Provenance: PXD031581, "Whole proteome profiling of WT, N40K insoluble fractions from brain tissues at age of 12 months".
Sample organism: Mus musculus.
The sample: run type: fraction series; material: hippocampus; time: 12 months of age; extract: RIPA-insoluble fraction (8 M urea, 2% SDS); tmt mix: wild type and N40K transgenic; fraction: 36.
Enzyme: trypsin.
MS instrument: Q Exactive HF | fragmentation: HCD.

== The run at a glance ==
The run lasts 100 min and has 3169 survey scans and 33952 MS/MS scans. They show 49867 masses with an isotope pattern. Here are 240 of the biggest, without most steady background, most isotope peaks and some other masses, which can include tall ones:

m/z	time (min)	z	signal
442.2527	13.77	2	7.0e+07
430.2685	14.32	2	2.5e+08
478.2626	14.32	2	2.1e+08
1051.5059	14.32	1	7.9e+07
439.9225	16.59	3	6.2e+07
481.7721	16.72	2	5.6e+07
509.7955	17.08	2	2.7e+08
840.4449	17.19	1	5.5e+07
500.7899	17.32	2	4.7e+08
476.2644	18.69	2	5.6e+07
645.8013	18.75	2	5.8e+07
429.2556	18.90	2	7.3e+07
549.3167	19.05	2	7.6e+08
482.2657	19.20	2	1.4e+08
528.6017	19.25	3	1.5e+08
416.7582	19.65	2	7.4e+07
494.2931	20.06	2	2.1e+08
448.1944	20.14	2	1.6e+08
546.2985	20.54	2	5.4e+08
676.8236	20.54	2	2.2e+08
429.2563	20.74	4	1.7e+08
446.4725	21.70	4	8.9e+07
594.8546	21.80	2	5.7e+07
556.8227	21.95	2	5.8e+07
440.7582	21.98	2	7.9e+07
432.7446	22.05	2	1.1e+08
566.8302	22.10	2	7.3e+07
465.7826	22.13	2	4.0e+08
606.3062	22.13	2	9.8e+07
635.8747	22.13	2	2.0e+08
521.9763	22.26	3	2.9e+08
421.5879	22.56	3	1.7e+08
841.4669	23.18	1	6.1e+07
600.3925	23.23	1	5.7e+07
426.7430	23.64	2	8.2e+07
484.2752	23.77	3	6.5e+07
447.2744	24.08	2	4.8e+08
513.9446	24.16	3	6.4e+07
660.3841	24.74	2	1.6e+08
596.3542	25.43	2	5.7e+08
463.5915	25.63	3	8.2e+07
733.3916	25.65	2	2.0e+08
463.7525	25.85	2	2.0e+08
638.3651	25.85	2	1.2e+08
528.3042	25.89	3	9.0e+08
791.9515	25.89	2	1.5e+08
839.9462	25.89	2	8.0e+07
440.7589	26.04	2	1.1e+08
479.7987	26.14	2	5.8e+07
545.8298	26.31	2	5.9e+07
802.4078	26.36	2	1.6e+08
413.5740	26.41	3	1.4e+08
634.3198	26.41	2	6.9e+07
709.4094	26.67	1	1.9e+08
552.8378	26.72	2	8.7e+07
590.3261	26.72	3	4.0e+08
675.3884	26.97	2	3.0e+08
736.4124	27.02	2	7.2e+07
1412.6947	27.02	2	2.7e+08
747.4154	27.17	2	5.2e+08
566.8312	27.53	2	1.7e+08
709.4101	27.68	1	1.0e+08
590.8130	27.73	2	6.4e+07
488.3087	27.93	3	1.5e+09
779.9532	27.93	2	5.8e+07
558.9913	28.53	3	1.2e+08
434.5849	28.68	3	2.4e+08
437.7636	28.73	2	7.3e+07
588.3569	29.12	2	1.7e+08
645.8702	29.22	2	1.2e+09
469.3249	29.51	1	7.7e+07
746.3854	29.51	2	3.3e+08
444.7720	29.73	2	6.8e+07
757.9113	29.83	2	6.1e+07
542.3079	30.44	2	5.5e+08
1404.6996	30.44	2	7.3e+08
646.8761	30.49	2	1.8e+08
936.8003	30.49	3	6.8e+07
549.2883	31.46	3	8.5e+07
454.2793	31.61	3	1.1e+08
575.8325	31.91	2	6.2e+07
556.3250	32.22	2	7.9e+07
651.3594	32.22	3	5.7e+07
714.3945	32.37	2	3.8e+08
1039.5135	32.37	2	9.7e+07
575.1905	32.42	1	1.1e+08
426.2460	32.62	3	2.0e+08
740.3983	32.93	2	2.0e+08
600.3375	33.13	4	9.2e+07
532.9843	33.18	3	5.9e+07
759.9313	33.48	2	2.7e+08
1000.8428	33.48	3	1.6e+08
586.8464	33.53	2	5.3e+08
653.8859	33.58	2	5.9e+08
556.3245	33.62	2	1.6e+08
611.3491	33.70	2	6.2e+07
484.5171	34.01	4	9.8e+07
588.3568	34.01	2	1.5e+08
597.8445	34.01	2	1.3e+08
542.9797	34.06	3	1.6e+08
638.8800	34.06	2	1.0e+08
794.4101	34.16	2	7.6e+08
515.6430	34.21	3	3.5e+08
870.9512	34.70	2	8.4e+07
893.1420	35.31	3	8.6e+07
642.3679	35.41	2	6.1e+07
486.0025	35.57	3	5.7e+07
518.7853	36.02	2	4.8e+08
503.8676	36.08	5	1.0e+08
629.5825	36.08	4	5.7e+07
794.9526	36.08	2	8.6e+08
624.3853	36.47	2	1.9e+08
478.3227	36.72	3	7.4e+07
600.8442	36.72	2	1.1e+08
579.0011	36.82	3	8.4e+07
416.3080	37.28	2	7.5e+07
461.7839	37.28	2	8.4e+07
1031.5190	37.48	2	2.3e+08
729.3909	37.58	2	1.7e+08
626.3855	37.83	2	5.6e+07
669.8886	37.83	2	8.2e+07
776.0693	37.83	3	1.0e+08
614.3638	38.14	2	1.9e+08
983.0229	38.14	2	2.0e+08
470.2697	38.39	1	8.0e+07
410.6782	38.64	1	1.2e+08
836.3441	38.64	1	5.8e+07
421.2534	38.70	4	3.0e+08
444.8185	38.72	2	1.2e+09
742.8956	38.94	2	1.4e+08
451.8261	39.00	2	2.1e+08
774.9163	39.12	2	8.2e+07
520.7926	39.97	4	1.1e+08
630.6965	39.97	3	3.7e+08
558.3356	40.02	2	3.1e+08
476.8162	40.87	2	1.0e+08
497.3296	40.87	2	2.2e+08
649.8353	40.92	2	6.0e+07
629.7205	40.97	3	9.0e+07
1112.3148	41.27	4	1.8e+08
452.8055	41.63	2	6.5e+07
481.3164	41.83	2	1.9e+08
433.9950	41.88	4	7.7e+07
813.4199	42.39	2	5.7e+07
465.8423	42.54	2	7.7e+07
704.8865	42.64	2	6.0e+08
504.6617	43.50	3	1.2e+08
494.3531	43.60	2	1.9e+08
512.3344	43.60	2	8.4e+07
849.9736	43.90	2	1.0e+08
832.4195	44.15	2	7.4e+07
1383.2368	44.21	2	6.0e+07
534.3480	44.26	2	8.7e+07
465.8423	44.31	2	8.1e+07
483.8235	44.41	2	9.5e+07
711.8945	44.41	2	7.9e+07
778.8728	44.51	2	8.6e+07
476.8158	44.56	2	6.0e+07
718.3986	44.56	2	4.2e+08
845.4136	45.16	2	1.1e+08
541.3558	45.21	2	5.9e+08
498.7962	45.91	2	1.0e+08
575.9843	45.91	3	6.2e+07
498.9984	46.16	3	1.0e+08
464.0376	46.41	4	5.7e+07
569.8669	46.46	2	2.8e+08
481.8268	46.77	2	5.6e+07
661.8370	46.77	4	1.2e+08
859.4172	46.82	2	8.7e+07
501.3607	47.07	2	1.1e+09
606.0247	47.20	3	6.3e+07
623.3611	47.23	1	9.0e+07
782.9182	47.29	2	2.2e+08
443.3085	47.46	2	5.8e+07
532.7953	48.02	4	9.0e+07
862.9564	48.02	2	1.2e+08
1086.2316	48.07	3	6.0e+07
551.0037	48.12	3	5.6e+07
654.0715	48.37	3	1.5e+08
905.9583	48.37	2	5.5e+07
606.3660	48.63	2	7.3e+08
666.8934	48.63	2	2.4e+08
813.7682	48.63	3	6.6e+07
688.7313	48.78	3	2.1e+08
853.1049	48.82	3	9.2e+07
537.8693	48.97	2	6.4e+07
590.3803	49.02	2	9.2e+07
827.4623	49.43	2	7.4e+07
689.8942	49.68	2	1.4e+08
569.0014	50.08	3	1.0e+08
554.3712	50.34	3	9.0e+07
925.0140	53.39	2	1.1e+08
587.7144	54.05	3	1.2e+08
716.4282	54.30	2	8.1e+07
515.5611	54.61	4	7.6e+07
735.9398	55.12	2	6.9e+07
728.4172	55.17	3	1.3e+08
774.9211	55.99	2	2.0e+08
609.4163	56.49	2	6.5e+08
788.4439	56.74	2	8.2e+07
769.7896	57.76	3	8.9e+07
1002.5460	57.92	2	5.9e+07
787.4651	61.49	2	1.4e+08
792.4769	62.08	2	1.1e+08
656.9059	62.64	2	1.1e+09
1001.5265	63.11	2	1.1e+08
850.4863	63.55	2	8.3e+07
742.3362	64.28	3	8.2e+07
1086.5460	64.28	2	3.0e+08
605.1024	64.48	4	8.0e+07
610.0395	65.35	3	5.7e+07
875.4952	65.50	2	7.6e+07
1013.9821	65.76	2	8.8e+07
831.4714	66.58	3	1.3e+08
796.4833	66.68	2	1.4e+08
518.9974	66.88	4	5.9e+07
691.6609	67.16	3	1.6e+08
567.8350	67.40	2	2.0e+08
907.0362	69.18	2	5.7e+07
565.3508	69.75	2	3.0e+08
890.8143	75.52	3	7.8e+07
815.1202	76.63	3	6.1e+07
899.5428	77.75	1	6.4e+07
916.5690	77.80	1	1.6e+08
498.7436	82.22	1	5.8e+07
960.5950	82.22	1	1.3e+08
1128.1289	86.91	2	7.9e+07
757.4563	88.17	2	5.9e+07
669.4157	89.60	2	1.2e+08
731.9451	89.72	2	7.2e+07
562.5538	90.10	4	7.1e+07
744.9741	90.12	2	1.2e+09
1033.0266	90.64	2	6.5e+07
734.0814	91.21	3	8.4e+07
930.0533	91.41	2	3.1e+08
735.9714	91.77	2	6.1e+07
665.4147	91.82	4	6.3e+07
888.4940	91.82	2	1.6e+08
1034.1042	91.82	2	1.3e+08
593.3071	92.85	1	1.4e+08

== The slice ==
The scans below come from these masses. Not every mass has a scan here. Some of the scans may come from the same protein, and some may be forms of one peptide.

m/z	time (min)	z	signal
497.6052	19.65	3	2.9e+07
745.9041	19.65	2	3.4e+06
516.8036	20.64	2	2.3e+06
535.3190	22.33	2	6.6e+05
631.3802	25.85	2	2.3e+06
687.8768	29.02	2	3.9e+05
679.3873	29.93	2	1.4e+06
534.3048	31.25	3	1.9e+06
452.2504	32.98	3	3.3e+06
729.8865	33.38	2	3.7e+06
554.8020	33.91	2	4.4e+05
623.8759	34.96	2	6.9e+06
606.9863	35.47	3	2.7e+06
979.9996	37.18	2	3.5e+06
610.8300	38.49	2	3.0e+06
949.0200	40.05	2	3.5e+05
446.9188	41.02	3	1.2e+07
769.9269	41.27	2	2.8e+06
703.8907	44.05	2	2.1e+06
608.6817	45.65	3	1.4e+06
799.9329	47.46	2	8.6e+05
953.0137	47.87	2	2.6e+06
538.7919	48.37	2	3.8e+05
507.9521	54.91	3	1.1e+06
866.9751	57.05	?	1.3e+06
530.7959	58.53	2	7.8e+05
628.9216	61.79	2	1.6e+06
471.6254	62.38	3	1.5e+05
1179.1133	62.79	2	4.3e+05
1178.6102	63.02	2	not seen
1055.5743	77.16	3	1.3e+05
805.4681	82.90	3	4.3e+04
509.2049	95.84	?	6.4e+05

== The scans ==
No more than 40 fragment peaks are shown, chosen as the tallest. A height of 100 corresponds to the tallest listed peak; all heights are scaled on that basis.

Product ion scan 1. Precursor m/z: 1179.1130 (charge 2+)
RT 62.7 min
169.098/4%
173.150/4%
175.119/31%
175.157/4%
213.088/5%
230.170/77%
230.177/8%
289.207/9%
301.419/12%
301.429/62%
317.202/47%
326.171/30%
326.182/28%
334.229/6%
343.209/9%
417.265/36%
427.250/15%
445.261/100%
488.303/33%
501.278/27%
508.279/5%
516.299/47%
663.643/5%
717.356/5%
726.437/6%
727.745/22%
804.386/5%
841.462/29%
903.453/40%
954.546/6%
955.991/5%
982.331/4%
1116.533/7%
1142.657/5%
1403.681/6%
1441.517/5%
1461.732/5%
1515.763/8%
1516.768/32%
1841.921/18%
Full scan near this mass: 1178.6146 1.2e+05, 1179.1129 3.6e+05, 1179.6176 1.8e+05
Fragment matches: 175.119 y1, 343.209 y3, 501.278 y5, 717.356 y7, 804.386 y8, 903.453 y9, 1515.763 y15, 317.202 b1, 445.261 b2, 516.299 b3, 726.437 b5, 841.462 b6, 954.546 b7, 326.182 y3-NH3, 427.250 b2-H2O, 289.207 a1, 417.265 a2, 488.303 a3, 169.098 AP internal, 213.088 PD internal, 326.171 PLD internal, 230.170 intact tag, 1516.768 y15 iso1
Match: [+229.1629]-SQAPLDLSLSPDVSSEASPAR at M+1 (confidence 99%)

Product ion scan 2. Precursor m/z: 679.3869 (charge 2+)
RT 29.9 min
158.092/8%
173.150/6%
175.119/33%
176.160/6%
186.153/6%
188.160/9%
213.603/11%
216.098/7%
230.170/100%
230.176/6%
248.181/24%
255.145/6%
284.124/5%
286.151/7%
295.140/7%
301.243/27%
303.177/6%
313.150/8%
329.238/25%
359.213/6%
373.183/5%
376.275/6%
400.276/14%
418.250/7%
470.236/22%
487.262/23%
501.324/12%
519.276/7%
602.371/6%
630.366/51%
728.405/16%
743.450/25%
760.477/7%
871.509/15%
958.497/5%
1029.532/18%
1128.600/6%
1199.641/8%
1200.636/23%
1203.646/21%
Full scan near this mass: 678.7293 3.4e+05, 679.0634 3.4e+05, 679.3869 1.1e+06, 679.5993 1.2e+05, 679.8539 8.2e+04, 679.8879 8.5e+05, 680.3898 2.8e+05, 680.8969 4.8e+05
Fragment matches: 175.119 y1, 303.177 y2, 487.262 y4, 728.405 y6, 958.497 y8, 1029.532 y9, 329.238 b1, 400.276 b2, 501.324 b3, 630.366 b4, 743.450 b5, 871.509 b6, 158.092 y1-NH3, 286.151 y2-NH3, 373.183 y3-NH3, 470.236 y4-NH3, 301.243 a1, 602.371 a4, 216.098 SQ internal, 295.140 QPS-H2O internal, 313.150 QPS internal, 230.170 intact tag
Match: [+229.1629]-VATELQPSQR (confidence 99%)

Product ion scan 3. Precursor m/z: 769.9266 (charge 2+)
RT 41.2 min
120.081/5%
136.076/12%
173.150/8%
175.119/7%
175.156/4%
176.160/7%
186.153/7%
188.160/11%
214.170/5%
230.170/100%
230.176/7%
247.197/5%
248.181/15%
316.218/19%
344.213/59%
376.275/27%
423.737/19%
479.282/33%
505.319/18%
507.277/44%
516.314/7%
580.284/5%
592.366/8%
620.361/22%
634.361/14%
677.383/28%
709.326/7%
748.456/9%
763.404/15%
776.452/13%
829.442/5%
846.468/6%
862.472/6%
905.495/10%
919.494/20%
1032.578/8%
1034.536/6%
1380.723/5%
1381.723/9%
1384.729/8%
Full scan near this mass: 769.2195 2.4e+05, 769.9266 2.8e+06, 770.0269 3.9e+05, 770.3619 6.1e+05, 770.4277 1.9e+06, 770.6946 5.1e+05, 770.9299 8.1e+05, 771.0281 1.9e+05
Fragment matches: 376.275 y1, 505.319 y2, 634.361 y3, 763.404 y4, 862.472 y5, 919.494 y6, 1032.578 y7, 344.213 b1, 507.277 b2, 620.361 b3, 677.383 b4, 776.452 b5, 905.495 b6, 1034.536 b7, 316.218 a1, 479.282 a2, 592.366 a3, 748.456 a5, 136.076 imm. Y, 230.170 intact tag
Match: [+229.1629]-NYLGVEEEK[+229.1629] (confidence 99%)

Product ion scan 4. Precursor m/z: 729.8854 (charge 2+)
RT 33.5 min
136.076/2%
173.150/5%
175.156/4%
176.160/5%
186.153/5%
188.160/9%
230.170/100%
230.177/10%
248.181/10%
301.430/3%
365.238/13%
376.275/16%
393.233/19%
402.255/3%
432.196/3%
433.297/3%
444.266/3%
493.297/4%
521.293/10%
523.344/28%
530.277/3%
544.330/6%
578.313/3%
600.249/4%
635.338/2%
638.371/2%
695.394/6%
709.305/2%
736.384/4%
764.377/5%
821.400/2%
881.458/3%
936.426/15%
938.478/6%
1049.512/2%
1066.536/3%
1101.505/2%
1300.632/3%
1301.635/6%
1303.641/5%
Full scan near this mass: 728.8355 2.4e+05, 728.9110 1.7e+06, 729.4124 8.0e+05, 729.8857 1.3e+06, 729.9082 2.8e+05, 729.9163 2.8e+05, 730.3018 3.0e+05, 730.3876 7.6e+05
Fragment matches: 376.275 y1, 523.344 y2, 638.371 y3, 695.394 y4, 881.458 y6, 938.478 y7, 1066.536 y8, 393.233 b1, 521.293 b2, 578.313 b3, 635.338 b4, 764.377 b5, 821.400 b6, 936.426 b7, 1049.512 y8-NH3, 365.238 a1, 493.297 a2, 736.384 a5, 136.076 imm. Y, 230.170 intact tag
Match: [+229.1629]-YQGGEGDFK[+229.1629] (confidence 99%)

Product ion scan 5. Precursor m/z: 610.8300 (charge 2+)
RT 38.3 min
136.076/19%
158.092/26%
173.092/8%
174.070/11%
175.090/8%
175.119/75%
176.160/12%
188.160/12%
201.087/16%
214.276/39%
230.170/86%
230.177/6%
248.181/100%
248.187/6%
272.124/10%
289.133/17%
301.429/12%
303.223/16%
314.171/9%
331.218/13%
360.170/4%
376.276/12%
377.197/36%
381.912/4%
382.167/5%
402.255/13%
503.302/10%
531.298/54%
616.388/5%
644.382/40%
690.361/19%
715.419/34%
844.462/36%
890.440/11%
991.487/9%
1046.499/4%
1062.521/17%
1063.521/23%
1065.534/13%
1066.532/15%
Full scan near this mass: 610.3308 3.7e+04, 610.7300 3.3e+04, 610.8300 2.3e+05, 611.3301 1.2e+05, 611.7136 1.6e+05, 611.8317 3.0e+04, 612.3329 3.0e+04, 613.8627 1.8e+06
Fragment matches: 175.119 y1, 377.197 y3, 690.361 y6, 890.440 y8, 331.218 b1, 402.255 b2, 531.298 b3, 644.382 b4, 715.419 b5, 844.462 b6, 158.092 y1-NH3, 289.133 y2-NH3, 360.170 y3-NH3, 303.223 a1, 503.302 a3, 616.388 a4, 173.092 AE-CO internal, 201.087 AE internal, 272.124 AEA internal, 314.171 AEL internal, 230.170 intact tag
Match: [+229.1629]-TAELAEAMR (confidence 99%)

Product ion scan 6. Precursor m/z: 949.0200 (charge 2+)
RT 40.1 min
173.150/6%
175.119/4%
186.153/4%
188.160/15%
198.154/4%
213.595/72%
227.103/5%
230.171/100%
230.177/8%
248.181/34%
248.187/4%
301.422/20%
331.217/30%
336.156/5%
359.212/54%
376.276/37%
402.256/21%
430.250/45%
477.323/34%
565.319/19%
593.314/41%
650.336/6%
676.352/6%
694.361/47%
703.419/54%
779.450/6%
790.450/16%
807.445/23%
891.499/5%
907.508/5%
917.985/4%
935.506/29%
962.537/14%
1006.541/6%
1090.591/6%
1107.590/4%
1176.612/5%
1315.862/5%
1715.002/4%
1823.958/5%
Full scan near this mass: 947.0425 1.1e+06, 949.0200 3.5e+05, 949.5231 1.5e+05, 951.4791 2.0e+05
Fragment matches: 376.276 y1, 477.323 y2, 703.419 y4, 790.450 y5, 891.499 y6, 962.537 y7, 1090.591 y8, 359.212 b1, 430.250 b2, 593.314 b3, 694.361 b4, 807.445 b5, 935.506 b6, 1006.541 b7, 1107.590 b8, 676.352 b4-H2O, 1176.612 b9-H2O, 331.217 a1, 402.256 a2, 565.319 a3, 779.450 a5, 907.508 a6, 227.103 PE internal, 336.156 AYT internal, 230.171 intact tag
Match: [+229.1629]-EAYTLQATSPETK[+229.1629] (confidence 99%)

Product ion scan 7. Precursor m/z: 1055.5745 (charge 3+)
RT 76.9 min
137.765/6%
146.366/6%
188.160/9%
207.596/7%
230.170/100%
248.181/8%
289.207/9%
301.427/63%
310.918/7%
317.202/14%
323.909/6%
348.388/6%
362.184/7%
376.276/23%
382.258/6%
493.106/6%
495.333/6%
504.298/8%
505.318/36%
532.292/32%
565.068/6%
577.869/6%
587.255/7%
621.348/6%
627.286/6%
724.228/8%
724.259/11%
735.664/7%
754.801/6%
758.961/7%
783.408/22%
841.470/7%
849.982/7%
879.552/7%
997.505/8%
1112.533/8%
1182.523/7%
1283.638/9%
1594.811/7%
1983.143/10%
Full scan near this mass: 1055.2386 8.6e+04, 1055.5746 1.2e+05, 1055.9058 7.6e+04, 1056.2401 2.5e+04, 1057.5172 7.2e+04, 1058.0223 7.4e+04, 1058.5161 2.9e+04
Fragment matches: 376.276 y1, 505.318 y2, 783.408 y4, 997.505 y6, 1112.533 y7, 317.202 b1, 532.292 b3, 289.207 a1, 504.298 a3, 879.552 PK[+229.1629]PVID internal, 230.170 intact tag
Match: [+229.1629]-SSQPK[+229.1629]PVIDADTALGIDDVYDEK[+229.1629] at M+1 (confidence 90%)

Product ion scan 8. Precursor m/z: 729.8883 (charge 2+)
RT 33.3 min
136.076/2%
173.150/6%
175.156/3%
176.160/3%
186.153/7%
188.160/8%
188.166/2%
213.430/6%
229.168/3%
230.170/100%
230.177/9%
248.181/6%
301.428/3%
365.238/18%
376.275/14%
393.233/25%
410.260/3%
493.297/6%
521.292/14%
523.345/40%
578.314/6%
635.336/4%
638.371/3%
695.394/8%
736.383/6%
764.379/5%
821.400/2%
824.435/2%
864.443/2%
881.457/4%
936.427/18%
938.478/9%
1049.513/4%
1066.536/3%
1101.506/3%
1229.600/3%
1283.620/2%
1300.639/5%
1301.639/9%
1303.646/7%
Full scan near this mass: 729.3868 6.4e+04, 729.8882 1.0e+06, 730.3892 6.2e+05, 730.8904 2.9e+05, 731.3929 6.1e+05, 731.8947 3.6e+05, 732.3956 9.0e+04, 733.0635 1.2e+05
Same precursor as scan 4 and at about the same time. The peaks in common include scan 4's b7, y1, y2, y3, y4, y6, y7 and y8.
Fragment matches: 376.275 y1, 523.345 y2, 638.371 y3, 695.394 y4, 824.435 y5, 881.457 y6, 938.478 y7, 1066.536 y8, 393.233 b1, 521.292 b2, 578.314 b3, 635.336 b4, 764.379 b5, 821.400 b6, 936.427 b7, 1049.513 y8-NH3, 365.238 a1, 493.297 a2, 736.383 a5, 136.076 imm. Y, 230.170 intact tag
Match: [+229.1629]-YQGGEGDFK[+229.1629] (confidence 99%)

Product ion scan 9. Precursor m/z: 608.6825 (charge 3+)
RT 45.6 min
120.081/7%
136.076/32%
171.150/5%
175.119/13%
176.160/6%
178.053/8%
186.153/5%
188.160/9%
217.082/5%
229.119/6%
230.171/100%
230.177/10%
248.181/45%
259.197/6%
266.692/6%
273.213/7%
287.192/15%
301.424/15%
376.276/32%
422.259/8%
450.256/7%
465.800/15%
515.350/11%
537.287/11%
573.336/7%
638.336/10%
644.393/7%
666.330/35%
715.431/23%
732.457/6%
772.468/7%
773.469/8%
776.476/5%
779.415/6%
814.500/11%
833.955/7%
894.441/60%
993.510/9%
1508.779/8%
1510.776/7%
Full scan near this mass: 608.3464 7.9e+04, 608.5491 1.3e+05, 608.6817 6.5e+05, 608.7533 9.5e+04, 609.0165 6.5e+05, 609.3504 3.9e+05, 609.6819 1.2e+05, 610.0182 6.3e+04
Fragment matches: 376.276 y1, 266.692 y2(2+), 732.457 y4, 465.800 y6(2+), 287.192 b1, 450.256 b2, 537.287 b3, 666.330 b4, 779.415 b5, 894.441 b6, 993.510 b7, 515.350 y2-NH3, 644.393 y3-NH3, 715.431 y4-NH3, 814.500 y5-NH3, 259.197 a1, 422.259 a2, 638.336 a4, 217.082 SE internal, 229.119 LD internal, 136.076 imm. Y, 230.171 intact tag
Match: [+229.1629]-GYSELDVVAERK[+229.1629] (confidence 99%)

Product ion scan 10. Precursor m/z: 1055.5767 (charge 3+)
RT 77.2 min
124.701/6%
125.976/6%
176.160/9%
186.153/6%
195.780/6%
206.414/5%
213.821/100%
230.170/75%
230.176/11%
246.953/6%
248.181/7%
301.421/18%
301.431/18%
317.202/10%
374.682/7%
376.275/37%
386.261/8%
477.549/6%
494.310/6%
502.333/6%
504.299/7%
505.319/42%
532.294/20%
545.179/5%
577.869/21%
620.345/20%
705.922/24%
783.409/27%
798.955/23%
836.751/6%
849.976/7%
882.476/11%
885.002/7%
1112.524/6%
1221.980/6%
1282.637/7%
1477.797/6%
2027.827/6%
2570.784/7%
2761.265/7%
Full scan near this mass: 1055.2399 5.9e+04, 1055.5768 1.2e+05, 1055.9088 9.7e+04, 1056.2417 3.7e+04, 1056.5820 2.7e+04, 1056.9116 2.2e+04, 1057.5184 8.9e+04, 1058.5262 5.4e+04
Fragment matches: 376.275 y1, 505.319 y2, 620.345 y3, 783.409 y4, 882.476 y5, 1112.524 y7, 1282.637 y9, 317.202 b1, 532.294 b3, 705.922 b9(2+), 798.955 b11(2+), 885.002 b13(2+), 504.299 a3, 230.170 intact tag
Match: [+229.1629]-SSQPK[+229.1629]PVIDADTALGIDDVYDEK[+229.1629] at M+1 (confidence 99%)

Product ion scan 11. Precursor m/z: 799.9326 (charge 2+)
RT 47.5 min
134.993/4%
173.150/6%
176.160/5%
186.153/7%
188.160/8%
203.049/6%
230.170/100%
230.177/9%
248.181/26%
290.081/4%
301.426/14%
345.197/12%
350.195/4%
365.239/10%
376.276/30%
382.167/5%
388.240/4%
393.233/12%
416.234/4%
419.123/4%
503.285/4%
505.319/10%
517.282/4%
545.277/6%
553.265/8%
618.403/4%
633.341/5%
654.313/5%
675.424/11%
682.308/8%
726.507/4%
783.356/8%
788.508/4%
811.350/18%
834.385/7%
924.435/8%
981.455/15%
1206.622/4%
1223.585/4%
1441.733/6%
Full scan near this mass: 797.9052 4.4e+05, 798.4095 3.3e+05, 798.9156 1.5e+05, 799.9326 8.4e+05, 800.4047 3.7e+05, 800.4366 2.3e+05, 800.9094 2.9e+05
Fragment matches: 376.276 y1, 505.319 y2, 618.403 y3, 675.424 y4, 788.508 y5, 1206.622 y8, 393.233 b1, 553.265 b2, 682.308 b3, 811.350 b4, 924.435 b5, 981.455 b6, 1223.585 b8, 365.239 a1, 654.313 a3, 783.356 a4, 419.123 C[+57.0215]EE internal, 230.170 intact tag
Match: [+229.1629]-YC[+57.0215]EELGLEK[+229.1629] (confidence 99%)

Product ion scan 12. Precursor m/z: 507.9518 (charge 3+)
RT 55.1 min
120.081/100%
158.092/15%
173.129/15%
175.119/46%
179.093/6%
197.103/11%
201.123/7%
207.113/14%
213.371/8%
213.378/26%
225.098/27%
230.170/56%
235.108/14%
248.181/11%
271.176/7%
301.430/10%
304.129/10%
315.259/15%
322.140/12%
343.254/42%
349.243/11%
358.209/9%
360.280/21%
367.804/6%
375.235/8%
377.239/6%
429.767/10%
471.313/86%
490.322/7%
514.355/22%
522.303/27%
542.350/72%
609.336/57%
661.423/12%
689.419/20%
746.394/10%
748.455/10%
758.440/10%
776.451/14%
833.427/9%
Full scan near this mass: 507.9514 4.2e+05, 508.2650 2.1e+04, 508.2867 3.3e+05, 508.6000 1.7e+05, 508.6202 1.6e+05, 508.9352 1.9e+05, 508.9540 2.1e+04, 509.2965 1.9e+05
Fragment matches: 175.119 y1, 375.235 y3, 522.303 y4, 609.336 y5, 746.394 y6, 833.427 y7, 343.254 b1, 471.313 b2, 542.350 b3, 689.419 b4, 776.451 b5, 158.092 y1-NH3, 271.176 y2-NH3, 358.209 y3-NH3, 758.440 b5-H2O, 315.259 a1, 514.355 a3, 661.423 a4, 748.455 a5, 173.129 SI-CO internal, 197.103 SH-CO internal, 201.123 SI internal, 207.113 FS-CO internal, 225.098 SH internal, 235.108 FS internal, 304.129 SFS-H2O internal, 322.140 SFS internal, 120.081 imm. F, 230.170 intact tag
Match: [+229.1629]-LQAFSHSFSIR (confidence 99%)

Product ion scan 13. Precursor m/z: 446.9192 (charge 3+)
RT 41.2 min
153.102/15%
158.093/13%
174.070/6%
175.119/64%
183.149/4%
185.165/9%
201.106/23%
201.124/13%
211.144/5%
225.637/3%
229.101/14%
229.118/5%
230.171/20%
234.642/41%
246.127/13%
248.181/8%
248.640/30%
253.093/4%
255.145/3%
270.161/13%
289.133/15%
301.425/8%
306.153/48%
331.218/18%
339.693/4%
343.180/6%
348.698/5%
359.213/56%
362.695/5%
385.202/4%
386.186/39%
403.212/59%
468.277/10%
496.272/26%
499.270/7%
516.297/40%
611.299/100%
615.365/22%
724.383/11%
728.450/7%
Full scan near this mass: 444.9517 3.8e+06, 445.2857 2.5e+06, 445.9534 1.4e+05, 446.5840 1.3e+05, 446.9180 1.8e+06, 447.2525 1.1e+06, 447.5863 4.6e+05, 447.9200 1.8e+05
Fragment matches: 175.119 y1, 403.212 y3, 516.297 y4, 615.365 y5, 728.450 y6, 359.213 b1, 496.272 b2, 248.640 b2(2+), 611.299 b3, 306.153 b3(2+), 724.383 b4, 362.695 b4(2+), 158.093 y1-NH3, 289.133 y2-NH3, 385.202 y3-H2O, 386.186 y3-NH3, 499.270 y4-NH3, 331.218 a1, 468.277 a2, 183.149 LP-CO internal, 201.106 PM-CO internal, 201.124 DL-CO internal, 211.144 LP internal, 229.101 PM internal, 229.118 DL internal, 253.093 HD internal, 230.171 intact tag
Match: [+229.1629]-EHDLVLPMR (confidence 99%)

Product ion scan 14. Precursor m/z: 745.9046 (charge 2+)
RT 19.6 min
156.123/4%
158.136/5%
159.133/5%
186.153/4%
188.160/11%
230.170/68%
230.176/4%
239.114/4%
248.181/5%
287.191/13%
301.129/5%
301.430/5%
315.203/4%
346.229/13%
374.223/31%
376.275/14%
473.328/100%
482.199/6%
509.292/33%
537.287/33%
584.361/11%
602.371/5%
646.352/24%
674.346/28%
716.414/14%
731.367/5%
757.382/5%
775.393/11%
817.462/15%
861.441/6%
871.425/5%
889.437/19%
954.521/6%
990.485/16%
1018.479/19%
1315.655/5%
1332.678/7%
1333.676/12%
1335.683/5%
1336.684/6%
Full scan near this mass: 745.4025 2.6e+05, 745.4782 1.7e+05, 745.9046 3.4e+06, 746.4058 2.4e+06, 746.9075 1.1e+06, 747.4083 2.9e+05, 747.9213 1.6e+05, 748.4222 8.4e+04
Fragment matches: 376.275 y1, 473.328 y2, 602.371 y3, 716.414 y4, 817.462 y5, 954.521 y6, 287.191 b1, 374.223 b2, 537.287 b3, 674.346 b4, 775.393 b5, 889.437 b6, 1018.479 b7, 584.361 y3-H2O, 757.382 b5-H2O, 871.425 b6-H2O, 346.229 a2, 509.292 a3, 646.352 a4, 861.441 a6, 990.485 a7, 239.114 HT internal, 301.129 YH internal, 482.199 HTNE internal, 230.170 intact tag
Match: [+229.1629]-GSYHTNEPK[+229.1629] (confidence 99%)

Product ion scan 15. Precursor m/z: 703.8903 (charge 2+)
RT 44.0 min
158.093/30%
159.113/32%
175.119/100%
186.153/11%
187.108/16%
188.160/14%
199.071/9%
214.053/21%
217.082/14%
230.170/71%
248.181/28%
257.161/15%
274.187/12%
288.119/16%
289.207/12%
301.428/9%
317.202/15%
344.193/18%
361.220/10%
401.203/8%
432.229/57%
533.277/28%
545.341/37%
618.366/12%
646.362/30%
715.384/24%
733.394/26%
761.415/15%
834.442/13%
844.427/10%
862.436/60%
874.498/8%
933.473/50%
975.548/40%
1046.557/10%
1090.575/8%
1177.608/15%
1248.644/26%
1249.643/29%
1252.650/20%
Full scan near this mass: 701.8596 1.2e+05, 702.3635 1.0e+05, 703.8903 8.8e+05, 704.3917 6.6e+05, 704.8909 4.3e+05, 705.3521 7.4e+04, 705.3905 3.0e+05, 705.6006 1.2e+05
Fragment matches: 175.119 y1, 274.187 y2, 361.220 y3, 545.341 y5, 761.415 y7, 874.498 y8, 975.548 y9, 1090.575 y10, 317.202 b1, 432.229 b2, 533.277 b3, 646.362 b4, 733.394 b5, 862.436 b6, 933.473 b7, 1046.557 b8, 158.093 y1-NH3, 257.161 y2-NH3, 344.193 y3-NH3, 715.384 b5-H2O, 844.427 b6-H2O, 289.207 a1, 618.366 a4, 834.442 a6, 159.113 SV-CO internal, 187.108 SV internal, 199.071 DT-H2O internal, 217.082 DT internal, 288.119 SEA internal, 401.203 LSEA internal, 230.170 intact tag
Match: [+229.1629]-SDTLSEAISVR (confidence 99%)

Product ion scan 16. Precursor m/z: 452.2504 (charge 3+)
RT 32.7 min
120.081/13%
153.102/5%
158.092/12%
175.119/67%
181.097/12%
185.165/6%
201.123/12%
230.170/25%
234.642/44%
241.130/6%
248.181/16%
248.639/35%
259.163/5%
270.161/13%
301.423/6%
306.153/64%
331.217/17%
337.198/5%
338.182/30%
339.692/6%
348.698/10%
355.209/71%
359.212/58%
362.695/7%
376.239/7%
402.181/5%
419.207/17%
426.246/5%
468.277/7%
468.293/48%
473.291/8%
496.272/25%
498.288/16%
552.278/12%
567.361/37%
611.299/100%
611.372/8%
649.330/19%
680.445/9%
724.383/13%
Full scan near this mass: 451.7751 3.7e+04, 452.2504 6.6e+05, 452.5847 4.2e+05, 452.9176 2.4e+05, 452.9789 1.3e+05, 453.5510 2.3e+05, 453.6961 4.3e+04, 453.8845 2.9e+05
Relative to scan 13, the neutral mass is about 15.99 Da heavier. Recurring here: scan 13's b1, b2, b2(2+), b3, b3(2+), b4, b4(2+) and y1. Shifted by that mass: that scan's y3 to 419.207.
Fragment matches: 175.119 y1, 419.207 y3, 359.212 b1, 496.272 b2, 248.639 b2(2+), 611.299 b3, 306.153 b3(2+), 724.383 b4, 362.695 b4(2+), 158.092 y1-NH3, 355.209 y3-CH4SO, 402.181 y3-NH3, 468.293 y4-CH4SO, 567.361 y5-CH4SO, 680.445 y6-CH4SO, 331.217 a1, 468.277 a2, 230.170 intact tag
Match: [+229.1629]-EHDLVLPM[+15.9949]R (confidence 99%)

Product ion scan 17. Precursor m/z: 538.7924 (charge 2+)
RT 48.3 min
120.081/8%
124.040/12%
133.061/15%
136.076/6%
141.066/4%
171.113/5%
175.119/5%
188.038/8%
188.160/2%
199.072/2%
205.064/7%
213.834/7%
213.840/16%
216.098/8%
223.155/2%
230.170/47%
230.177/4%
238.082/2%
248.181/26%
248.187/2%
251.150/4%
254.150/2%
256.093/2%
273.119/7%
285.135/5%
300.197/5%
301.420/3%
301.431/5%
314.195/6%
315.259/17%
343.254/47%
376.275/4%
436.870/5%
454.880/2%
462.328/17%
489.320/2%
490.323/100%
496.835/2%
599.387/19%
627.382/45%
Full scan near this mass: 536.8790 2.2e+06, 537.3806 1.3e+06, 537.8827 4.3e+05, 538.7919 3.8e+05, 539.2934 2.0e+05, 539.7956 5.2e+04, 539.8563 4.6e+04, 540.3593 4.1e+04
Fragment matches: 133.061 y1, 343.254 b1, 490.323 b2, 627.382 b3, 216.098 y2-CH4SO, 273.119 y3-CH4SO, 315.259 a1, 462.328 a2, 599.387 a3, 171.113 LG internal, 205.064 GM[+15.9949] internal, 223.155 HL-CO internal, 251.150 HL internal, 285.135 FH internal, 120.081 imm. F, 230.170 intact tag
Match: [+229.1629]-LFHLGM[+15.9949]N (confidence 90%)

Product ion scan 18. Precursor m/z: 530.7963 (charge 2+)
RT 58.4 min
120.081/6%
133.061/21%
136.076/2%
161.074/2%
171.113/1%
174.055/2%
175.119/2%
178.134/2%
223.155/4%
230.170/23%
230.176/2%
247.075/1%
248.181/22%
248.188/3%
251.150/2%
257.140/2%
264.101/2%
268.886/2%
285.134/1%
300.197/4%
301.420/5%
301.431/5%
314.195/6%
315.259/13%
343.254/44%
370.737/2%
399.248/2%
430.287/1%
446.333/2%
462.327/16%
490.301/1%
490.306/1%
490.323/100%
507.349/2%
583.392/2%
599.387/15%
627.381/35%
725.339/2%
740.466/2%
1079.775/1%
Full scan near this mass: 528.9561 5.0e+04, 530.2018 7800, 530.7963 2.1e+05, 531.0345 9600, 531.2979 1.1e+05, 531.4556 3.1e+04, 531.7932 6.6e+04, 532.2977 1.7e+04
Compared with scan 17, the neutral mass is about 15.99 Da lighter. Recurring here: that scan's b1, b2, b3 and y1.
Fragment matches: 133.061 y1, 264.101 y2, 343.254 b1, 490.323 b2, 627.381 b3, 740.466 b4, 370.737 b4(2+), 399.248 b5(2+), 247.075 y2-NH3, 315.259 a1, 462.327 a2, 599.387 a3, 171.113 LG internal, 223.155 HL-CO internal, 251.150 HL internal, 257.140 FH-CO internal, 285.134 FH internal, 120.081 imm. F, 230.170 intact tag
Match: [+229.1629]-LFHLGMN (confidence 99%)

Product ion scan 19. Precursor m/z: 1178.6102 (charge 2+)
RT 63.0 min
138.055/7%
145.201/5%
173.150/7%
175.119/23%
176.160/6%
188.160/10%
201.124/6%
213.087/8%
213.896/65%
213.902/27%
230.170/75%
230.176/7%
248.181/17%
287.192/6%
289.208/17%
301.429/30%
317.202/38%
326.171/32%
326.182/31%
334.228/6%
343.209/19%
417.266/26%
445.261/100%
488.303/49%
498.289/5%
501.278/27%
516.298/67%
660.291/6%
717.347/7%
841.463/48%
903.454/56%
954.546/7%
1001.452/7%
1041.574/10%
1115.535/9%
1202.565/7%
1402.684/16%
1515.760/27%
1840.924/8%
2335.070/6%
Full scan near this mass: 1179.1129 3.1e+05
Fragment matches: 175.119 y1, 343.209 y3, 501.278 y5, 717.347 y7, 903.454 y9, 1115.535 y11, 1202.565 y12, 1402.684 y14, 1515.760 y15, 1840.924 y18, 317.202 b1, 445.261 b2, 516.298 b3, 841.463 b6, 954.546 b7, 1041.574 b8, 326.182 y3-NH3, 1001.452 y10-NH3, 498.289 b3-H2O, 289.208 a1, 417.266 a2, 488.303 a3, 201.124 LS internal, 213.087 PD internal, 326.171 PLD internal, 230.170 intact tag
Match: [+229.1629]-SQAPLDLSLSPDVSSEASPAR (confidence 99%)

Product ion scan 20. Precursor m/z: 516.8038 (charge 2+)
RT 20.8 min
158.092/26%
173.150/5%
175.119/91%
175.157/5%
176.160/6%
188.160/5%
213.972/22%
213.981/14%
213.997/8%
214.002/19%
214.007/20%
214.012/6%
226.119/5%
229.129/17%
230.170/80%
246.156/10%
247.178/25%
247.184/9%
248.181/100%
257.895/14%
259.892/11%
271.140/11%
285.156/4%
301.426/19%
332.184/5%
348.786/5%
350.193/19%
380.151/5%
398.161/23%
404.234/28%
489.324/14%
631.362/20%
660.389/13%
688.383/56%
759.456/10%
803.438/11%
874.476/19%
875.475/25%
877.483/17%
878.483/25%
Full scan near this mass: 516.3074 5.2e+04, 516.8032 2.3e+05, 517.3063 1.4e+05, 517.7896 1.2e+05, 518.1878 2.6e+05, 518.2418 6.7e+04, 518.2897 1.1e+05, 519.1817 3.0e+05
Fragment matches: 175.119 y1, 246.156 y2, 404.234 b2, 631.362 b4, 688.383 b5, 158.092 y1-NH3, 229.129 y2-NH3, 350.193 y7-NH3(2+), 489.324 a3, 660.389 a5, 271.140 NGV internal, 285.156 ING internal, 230.170 intact tag
Match: [+229.1629]-SSINGVAR (confidence 99%)

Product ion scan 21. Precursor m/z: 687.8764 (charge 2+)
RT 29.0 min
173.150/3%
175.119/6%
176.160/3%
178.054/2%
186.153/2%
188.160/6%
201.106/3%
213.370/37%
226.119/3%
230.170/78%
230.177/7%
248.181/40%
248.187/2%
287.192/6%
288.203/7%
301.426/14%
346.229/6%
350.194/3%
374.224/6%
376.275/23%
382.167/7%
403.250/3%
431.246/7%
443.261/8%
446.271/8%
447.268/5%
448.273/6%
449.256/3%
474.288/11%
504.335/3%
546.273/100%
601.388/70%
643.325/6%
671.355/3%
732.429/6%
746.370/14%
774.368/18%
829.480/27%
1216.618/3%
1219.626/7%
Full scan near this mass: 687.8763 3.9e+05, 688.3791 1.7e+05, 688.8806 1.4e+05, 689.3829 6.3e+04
Fragment matches: 376.275 y1, 504.335 y2, 601.388 y3, 732.429 y4, 829.480 y5, 287.192 b1, 374.224 b2, 431.246 b3, 546.273 b4, 643.325 b5, 774.368 b6, 346.229 a2, 403.250 a3, 746.370 a6, 226.119 PQ internal, 230.170 intact tag
Match: [+229.1629]-GSGDPMPQK[+229.1629] (confidence 99%)

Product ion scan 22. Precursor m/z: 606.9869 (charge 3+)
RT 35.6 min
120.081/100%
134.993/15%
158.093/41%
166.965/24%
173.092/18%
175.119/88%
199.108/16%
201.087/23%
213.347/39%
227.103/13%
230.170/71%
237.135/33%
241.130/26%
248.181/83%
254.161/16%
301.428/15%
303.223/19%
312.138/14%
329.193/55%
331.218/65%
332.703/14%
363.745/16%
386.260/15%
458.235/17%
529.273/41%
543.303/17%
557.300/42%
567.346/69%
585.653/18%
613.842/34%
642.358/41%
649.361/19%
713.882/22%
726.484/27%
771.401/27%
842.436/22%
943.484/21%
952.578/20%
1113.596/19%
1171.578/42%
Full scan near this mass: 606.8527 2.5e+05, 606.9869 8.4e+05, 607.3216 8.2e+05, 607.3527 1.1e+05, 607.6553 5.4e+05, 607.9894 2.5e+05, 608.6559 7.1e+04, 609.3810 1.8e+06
Fragment matches: 175.119 y1, 331.218 b1, 1113.596 b8, 557.300 b8(2+), 613.842 b9(2+), 649.361 b10(2+), 713.882 b11(2+), 158.093 y1-NH3, 329.193 y3-CH4SO, 458.235 y4-CH4SO, 529.273 y5-CH4SO, 642.358 y6-CH4SO, 771.401 y7-CH4SO, 842.436 y8-CH4SO, 943.484 y9-CH4SO, 1171.578 y11-CH4SO, 567.346 b3-NH3, 332.703 b4-NH3(2+), 303.223 a1, 585.653 parent-CH4SO(3+), 230.170 intact tag
Match: [+229.1629]-TPRPMTAELAEAM[+15.9949]R (confidence 90%)

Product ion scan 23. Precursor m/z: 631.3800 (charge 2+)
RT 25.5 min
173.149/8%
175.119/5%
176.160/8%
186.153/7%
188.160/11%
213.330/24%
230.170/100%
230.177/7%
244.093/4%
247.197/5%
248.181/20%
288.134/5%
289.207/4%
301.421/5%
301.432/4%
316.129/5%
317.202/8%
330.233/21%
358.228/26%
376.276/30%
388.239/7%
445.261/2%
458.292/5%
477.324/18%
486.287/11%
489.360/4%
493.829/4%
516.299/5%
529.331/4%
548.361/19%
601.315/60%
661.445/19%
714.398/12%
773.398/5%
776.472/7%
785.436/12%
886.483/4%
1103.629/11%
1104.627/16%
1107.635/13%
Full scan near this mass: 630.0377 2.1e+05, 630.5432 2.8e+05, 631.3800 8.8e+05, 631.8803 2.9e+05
Fragment matches: 376.276 y1, 477.324 y2, 548.361 y3, 661.445 y4, 776.472 y5, 358.228 b1, 486.287 b2, 601.315 b3, 714.398 b4, 785.436 b5, 886.483 b6, 330.233 a1, 458.292 a2, 244.093 QD internal, 230.170 intact tag
Match: [+229.1629]-QQDIATK[+229.1629] (confidence 99%)

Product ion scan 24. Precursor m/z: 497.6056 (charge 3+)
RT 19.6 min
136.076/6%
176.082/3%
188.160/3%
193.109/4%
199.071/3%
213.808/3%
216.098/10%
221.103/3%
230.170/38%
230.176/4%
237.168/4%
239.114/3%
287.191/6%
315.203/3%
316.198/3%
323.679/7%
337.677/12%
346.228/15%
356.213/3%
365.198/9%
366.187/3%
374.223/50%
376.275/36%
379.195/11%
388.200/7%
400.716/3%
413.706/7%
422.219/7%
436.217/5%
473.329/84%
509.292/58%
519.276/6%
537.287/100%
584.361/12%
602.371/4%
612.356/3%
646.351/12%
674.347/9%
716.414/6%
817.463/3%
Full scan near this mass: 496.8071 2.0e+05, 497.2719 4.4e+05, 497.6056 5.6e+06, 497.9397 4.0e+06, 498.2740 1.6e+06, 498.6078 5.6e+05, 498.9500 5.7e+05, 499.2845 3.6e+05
Same neutral mass as scan 14, in a different charge state and at about the same time. Shared peaks include that scan's b2, b3, b4, y1, y2, y3, y4 and y5.
Fragment matches: 376.275 y1, 473.329 y2, 237.168 y2(2+), 602.371 y3, 716.414 y4, 817.463 y5, 287.191 b1, 374.223 b2, 537.287 b3, 674.347 b4, 337.677 b4(2+), 388.200 b5(2+), 584.361 y3-H2O, 356.213 b2-H2O, 519.276 b3-H2O, 379.195 b5-H2O(2+), 436.217 b6-H2O(2+), 346.228 a2, 509.292 a3, 646.351 a4, 216.098 TN internal, 221.103 HT-H2O internal, 239.114 HT internal, 136.076 imm. Y, 230.170 intact tag
Match: [+229.1629]-GSYHTNEPK[+229.1629] (confidence 99%)

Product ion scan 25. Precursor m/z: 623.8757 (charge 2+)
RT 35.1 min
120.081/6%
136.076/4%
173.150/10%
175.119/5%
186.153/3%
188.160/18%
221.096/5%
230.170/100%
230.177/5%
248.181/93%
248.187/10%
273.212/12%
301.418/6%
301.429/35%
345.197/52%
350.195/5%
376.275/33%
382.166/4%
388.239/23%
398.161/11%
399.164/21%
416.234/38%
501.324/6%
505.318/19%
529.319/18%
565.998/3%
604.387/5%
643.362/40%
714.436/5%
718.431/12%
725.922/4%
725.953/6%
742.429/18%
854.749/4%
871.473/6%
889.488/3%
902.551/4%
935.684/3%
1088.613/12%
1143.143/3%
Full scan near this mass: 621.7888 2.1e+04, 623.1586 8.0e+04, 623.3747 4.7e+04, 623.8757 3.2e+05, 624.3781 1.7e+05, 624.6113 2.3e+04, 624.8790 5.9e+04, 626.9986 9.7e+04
Fragment matches: 376.275 y1, 505.318 y2, 604.387 y3, 718.431 y4, 902.551 y6, 345.197 b1, 416.234 b2, 529.319 b3, 643.362 b4, 742.429 b5, 871.473 b6, 388.239 a2, 501.324 a3, 714.436 a5, 230.170 intact tag
Match: [+229.1629]-DAINVEK[+229.1629] (confidence 99%)

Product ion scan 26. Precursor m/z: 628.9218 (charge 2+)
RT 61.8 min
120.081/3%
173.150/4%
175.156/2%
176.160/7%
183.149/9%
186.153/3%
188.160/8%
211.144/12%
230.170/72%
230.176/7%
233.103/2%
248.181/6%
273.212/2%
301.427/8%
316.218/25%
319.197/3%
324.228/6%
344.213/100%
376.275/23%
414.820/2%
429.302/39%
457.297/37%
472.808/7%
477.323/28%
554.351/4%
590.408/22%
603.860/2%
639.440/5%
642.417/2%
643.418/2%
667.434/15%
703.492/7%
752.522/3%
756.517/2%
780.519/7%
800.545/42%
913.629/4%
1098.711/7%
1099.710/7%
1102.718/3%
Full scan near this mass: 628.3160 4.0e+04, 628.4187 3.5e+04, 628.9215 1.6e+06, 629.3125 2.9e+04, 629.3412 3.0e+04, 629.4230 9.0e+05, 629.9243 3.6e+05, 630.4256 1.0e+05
Fragment matches: 376.275 y1, 477.323 y2, 590.408 y3, 703.492 y4, 800.545 y5, 913.629 y6, 344.213 b1, 457.297 b2, 554.351 b3, 667.434 b4, 780.519 b5, 316.218 a1, 429.302 a2, 639.440 a4, 752.522 a5, 183.149 LP-CO internal, 211.144 LP internal, 324.228 LPL internal, 230.170 intact tag
Match: [+229.1629]-NLPLLTK[+229.1629] (confidence 99%)

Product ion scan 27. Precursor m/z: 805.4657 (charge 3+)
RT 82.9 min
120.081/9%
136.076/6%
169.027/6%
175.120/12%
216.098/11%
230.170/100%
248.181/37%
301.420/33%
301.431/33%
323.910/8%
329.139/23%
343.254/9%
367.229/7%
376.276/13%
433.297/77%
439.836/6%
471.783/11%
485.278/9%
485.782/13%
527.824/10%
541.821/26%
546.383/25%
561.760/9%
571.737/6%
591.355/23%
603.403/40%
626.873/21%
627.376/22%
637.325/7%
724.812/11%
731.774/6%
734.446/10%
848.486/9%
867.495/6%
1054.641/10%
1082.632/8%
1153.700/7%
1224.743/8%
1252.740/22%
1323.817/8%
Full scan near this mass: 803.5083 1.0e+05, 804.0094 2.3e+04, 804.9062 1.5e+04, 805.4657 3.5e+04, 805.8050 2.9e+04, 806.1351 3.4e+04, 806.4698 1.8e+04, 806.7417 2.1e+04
Fragment matches: 376.276 y1, 433.297 y2, 546.383 y3, 603.403 y4, 734.446 y5, 848.486 y6, 485.278 b6(2+), 1082.632 b7, 541.821 b7(2+), 591.355 b8(2+), 1252.740 b9, 626.873 b9(2+), 1054.641 a7, 1224.743 a9, 230.170 intact tag, 627.376 b9(2+) iso1
Match: [+229.1629]-VRPLNC[+57.0215]IVAVSQNMGIGK[+229.1629] (confidence 99%)

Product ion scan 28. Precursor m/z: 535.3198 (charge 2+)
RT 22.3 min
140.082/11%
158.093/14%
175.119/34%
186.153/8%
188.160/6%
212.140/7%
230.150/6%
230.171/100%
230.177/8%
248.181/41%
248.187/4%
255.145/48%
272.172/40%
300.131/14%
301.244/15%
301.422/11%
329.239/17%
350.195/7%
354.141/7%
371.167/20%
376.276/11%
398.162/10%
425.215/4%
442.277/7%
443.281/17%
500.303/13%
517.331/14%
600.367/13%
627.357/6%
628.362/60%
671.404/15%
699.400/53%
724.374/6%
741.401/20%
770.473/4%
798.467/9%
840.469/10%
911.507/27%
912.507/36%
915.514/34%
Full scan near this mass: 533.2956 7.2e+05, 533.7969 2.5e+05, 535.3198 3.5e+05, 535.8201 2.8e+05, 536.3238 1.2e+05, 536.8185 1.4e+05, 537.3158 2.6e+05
Fragment matches: 175.119 y1, 272.172 y2, 442.277 y4, 627.357 y6, 741.401 y7, 329.239 b1, 443.281 b2, 500.303 b3, 628.362 b4, 699.400 b5, 798.467 b6, 158.093 y1-NH3, 255.145 y2-NH3, 724.374 y7-NH3, 301.244 a1, 600.367 a4, 671.404 a5, 770.473 a6, 300.131 NGQ internal, 371.167 NGQA internal, 230.171 intact tag
Match: [+229.1629]-VNGQAVPR (confidence 99%)

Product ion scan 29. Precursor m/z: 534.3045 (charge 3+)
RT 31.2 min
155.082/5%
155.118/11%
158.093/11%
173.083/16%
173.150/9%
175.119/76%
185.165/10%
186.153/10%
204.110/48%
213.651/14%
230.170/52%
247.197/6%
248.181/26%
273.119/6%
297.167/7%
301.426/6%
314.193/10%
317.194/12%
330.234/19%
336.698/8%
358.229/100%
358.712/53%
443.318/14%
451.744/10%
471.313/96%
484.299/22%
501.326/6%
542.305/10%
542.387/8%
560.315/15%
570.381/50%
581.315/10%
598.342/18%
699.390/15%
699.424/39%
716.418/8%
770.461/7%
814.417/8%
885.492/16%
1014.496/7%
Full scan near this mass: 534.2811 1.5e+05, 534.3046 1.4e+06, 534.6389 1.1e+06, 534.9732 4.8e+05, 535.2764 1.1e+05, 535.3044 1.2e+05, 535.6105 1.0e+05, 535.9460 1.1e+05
Fragment matches: 175.119 y1, 501.326 y4, 716.418 y6, 358.712 y6(2+), 451.744 y8(2+), 358.229 b1, 471.313 b2, 570.381 b3, 699.424 b4, 770.461 b5, 885.492 b6, 158.093 y1-NH3, 314.193 y2-NH3, 484.299 y4-NH3, 598.342 y5-NH3, 699.390 y6-NH3, 814.417 y7-NH3, 1014.496 y9-NH3, 330.234 a1, 443.318 a2, 542.387 a3, 273.119 TNG internal, 230.170 intact tag
Match: [+229.1629]-QLVEADTNGLRR (confidence 99%)

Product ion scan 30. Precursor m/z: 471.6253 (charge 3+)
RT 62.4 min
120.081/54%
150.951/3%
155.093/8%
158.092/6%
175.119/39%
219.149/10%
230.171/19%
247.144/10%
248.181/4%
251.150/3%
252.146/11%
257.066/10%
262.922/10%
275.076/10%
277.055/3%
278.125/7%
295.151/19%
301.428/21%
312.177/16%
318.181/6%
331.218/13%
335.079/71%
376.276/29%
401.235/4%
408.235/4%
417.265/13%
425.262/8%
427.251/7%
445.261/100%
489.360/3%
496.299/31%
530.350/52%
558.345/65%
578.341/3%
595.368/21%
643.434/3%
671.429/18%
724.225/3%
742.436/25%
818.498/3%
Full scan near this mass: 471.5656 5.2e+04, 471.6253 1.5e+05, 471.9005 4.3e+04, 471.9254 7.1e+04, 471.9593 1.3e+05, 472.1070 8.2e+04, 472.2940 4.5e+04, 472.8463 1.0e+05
Fragment matches: 175.119 y1, 312.177 y2, 425.262 y3, 496.299 y4, 595.368 y5, 742.436 y6, 331.218 b1, 445.261 b2, 558.345 b3, 671.429 b4, 818.498 b5, 158.092 y1-NH3, 295.151 y2-NH3, 408.235 y3-NH3, 578.341 y5-NH3, 427.251 b2-H2O, 417.265 a2, 530.350 a3, 643.434 a4, 219.149 FV-CO internal, 247.144 FV internal, 251.150 IH internal, 318.181 FVA internal, 120.081 imm. F, 230.171 intact tag
Match: [+229.1629]-TNIIFVAIHR (confidence 99%)

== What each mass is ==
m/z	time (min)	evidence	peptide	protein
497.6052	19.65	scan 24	[+229.1629]-GSYHTNEPK[+229.1629]	Cntnap1
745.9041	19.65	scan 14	[+229.1629]-GSYHTNEPK[+229.1629]	Cntnap1
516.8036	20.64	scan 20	[+229.1629]-SSINGVAR	Mccc1
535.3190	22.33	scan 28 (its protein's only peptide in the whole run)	[+229.1629]-VNGQAVPR	Rngtt (rests on one peptide)
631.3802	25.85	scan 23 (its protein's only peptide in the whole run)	[+229.1629]-QQDIATK[+229.1629]	Rnf112 (rests on one peptide)
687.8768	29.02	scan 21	[+229.1629]-GSGDPMPQK[+229.1629]	Pcnx3
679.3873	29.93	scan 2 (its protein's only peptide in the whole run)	[+229.1629]-VATELQPSQR	Tns2 (rests on one peptide)
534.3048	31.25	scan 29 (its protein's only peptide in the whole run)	[+229.1629]-QLVEADTNGLRR	Krt32 (or a close relative), a contaminant (rests on one peptide)
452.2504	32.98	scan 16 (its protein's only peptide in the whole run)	[+229.1629]-EHDLVLPM[+15.9949]R	Fasn (rests on one peptide)
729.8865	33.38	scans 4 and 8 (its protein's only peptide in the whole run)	[+229.1629]-YQGGEGDFK[+229.1629]	Cldn10 (rests on one peptide)
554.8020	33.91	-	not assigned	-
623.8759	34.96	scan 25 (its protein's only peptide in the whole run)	[+229.1629]-DAINVEK[+229.1629]	Rabggtb (or a close relative) (rests on one peptide)
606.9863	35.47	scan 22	[+229.1629]-TPRPMTAELAEAM[+15.9949]R	Cntnap1
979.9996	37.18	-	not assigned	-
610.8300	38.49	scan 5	[+229.1629]-TAELAEAMR	Cntnap1
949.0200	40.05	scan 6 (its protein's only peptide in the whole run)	[+229.1629]-EAYTLQATSPETK[+229.1629]	Arhgef40 (rests on one peptide)
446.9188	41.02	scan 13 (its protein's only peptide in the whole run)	[+229.1629]-EHDLVLPMR	Fasn (rests on one peptide)
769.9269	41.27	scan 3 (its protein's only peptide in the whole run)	[+229.1629]-NYLGVEEEK[+229.1629]	Slc39a10 (rests on one peptide)
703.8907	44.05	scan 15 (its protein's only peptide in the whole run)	[+229.1629]-SDTLSEAISVR	Ptpre (rests on one peptide)
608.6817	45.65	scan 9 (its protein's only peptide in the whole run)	[+229.1629]-GYSELDVVAERK[+229.1629]	Spata2 (rests on one peptide)
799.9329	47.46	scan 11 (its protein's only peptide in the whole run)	[+229.1629]-YC[+57.0215]EELGLEK[+229.1629]	Thsd7a (rests on one peptide)
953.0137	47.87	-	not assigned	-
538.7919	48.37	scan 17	[+229.1629]-LFHLGM[+15.9949]N	Sqor
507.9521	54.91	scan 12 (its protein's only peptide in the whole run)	[+229.1629]-LQAFSHSFSIR	Tpd52 (rests on one peptide)
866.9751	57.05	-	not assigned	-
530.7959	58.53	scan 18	[+229.1629]-LFHLGMN	Sqor
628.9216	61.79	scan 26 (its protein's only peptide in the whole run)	[+229.1629]-NLPLLTK[+229.1629]	Tph2 (rests on one peptide)
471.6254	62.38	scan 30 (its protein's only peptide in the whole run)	[+229.1629]-TNIIFVAIHR	Steap2 (rests on one peptide)
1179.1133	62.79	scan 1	[+229.1629]-SQAPLDLSLSPDVSSEASPAR at M+1	Pcnx3
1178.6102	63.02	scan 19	[+229.1629]-SQAPLDLSLSPDVSSEASPAR	Pcnx3
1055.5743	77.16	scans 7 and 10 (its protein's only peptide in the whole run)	[+229.1629]-SSQPK[+229.1629]PVIDADTALGIDDVYDEK[+229.1629] at M+1	Kcnq5 (rests on one peptide)
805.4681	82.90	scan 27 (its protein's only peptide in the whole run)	[+229.1629]-VRPLNC[+57.0215]IVAVSQNMGIGK[+229.1629]	Dhfr (rests on one peptide)
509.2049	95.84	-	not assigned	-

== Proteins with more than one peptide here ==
- Scans 1, 19 and 21: 2 peptides of Pecanex-like protein 3 (Pcnx3, Q8VI59). These scans cover residues 286-294 and 1963-1983 of its 2028 residues.
- Scans 5, 14, 22 and 24: 3 peptides of Contactin-associated protein 1 (Cntnap1, O54991). These scans cover residues 1228-1241 and 1314-1322 of its 1385 residues.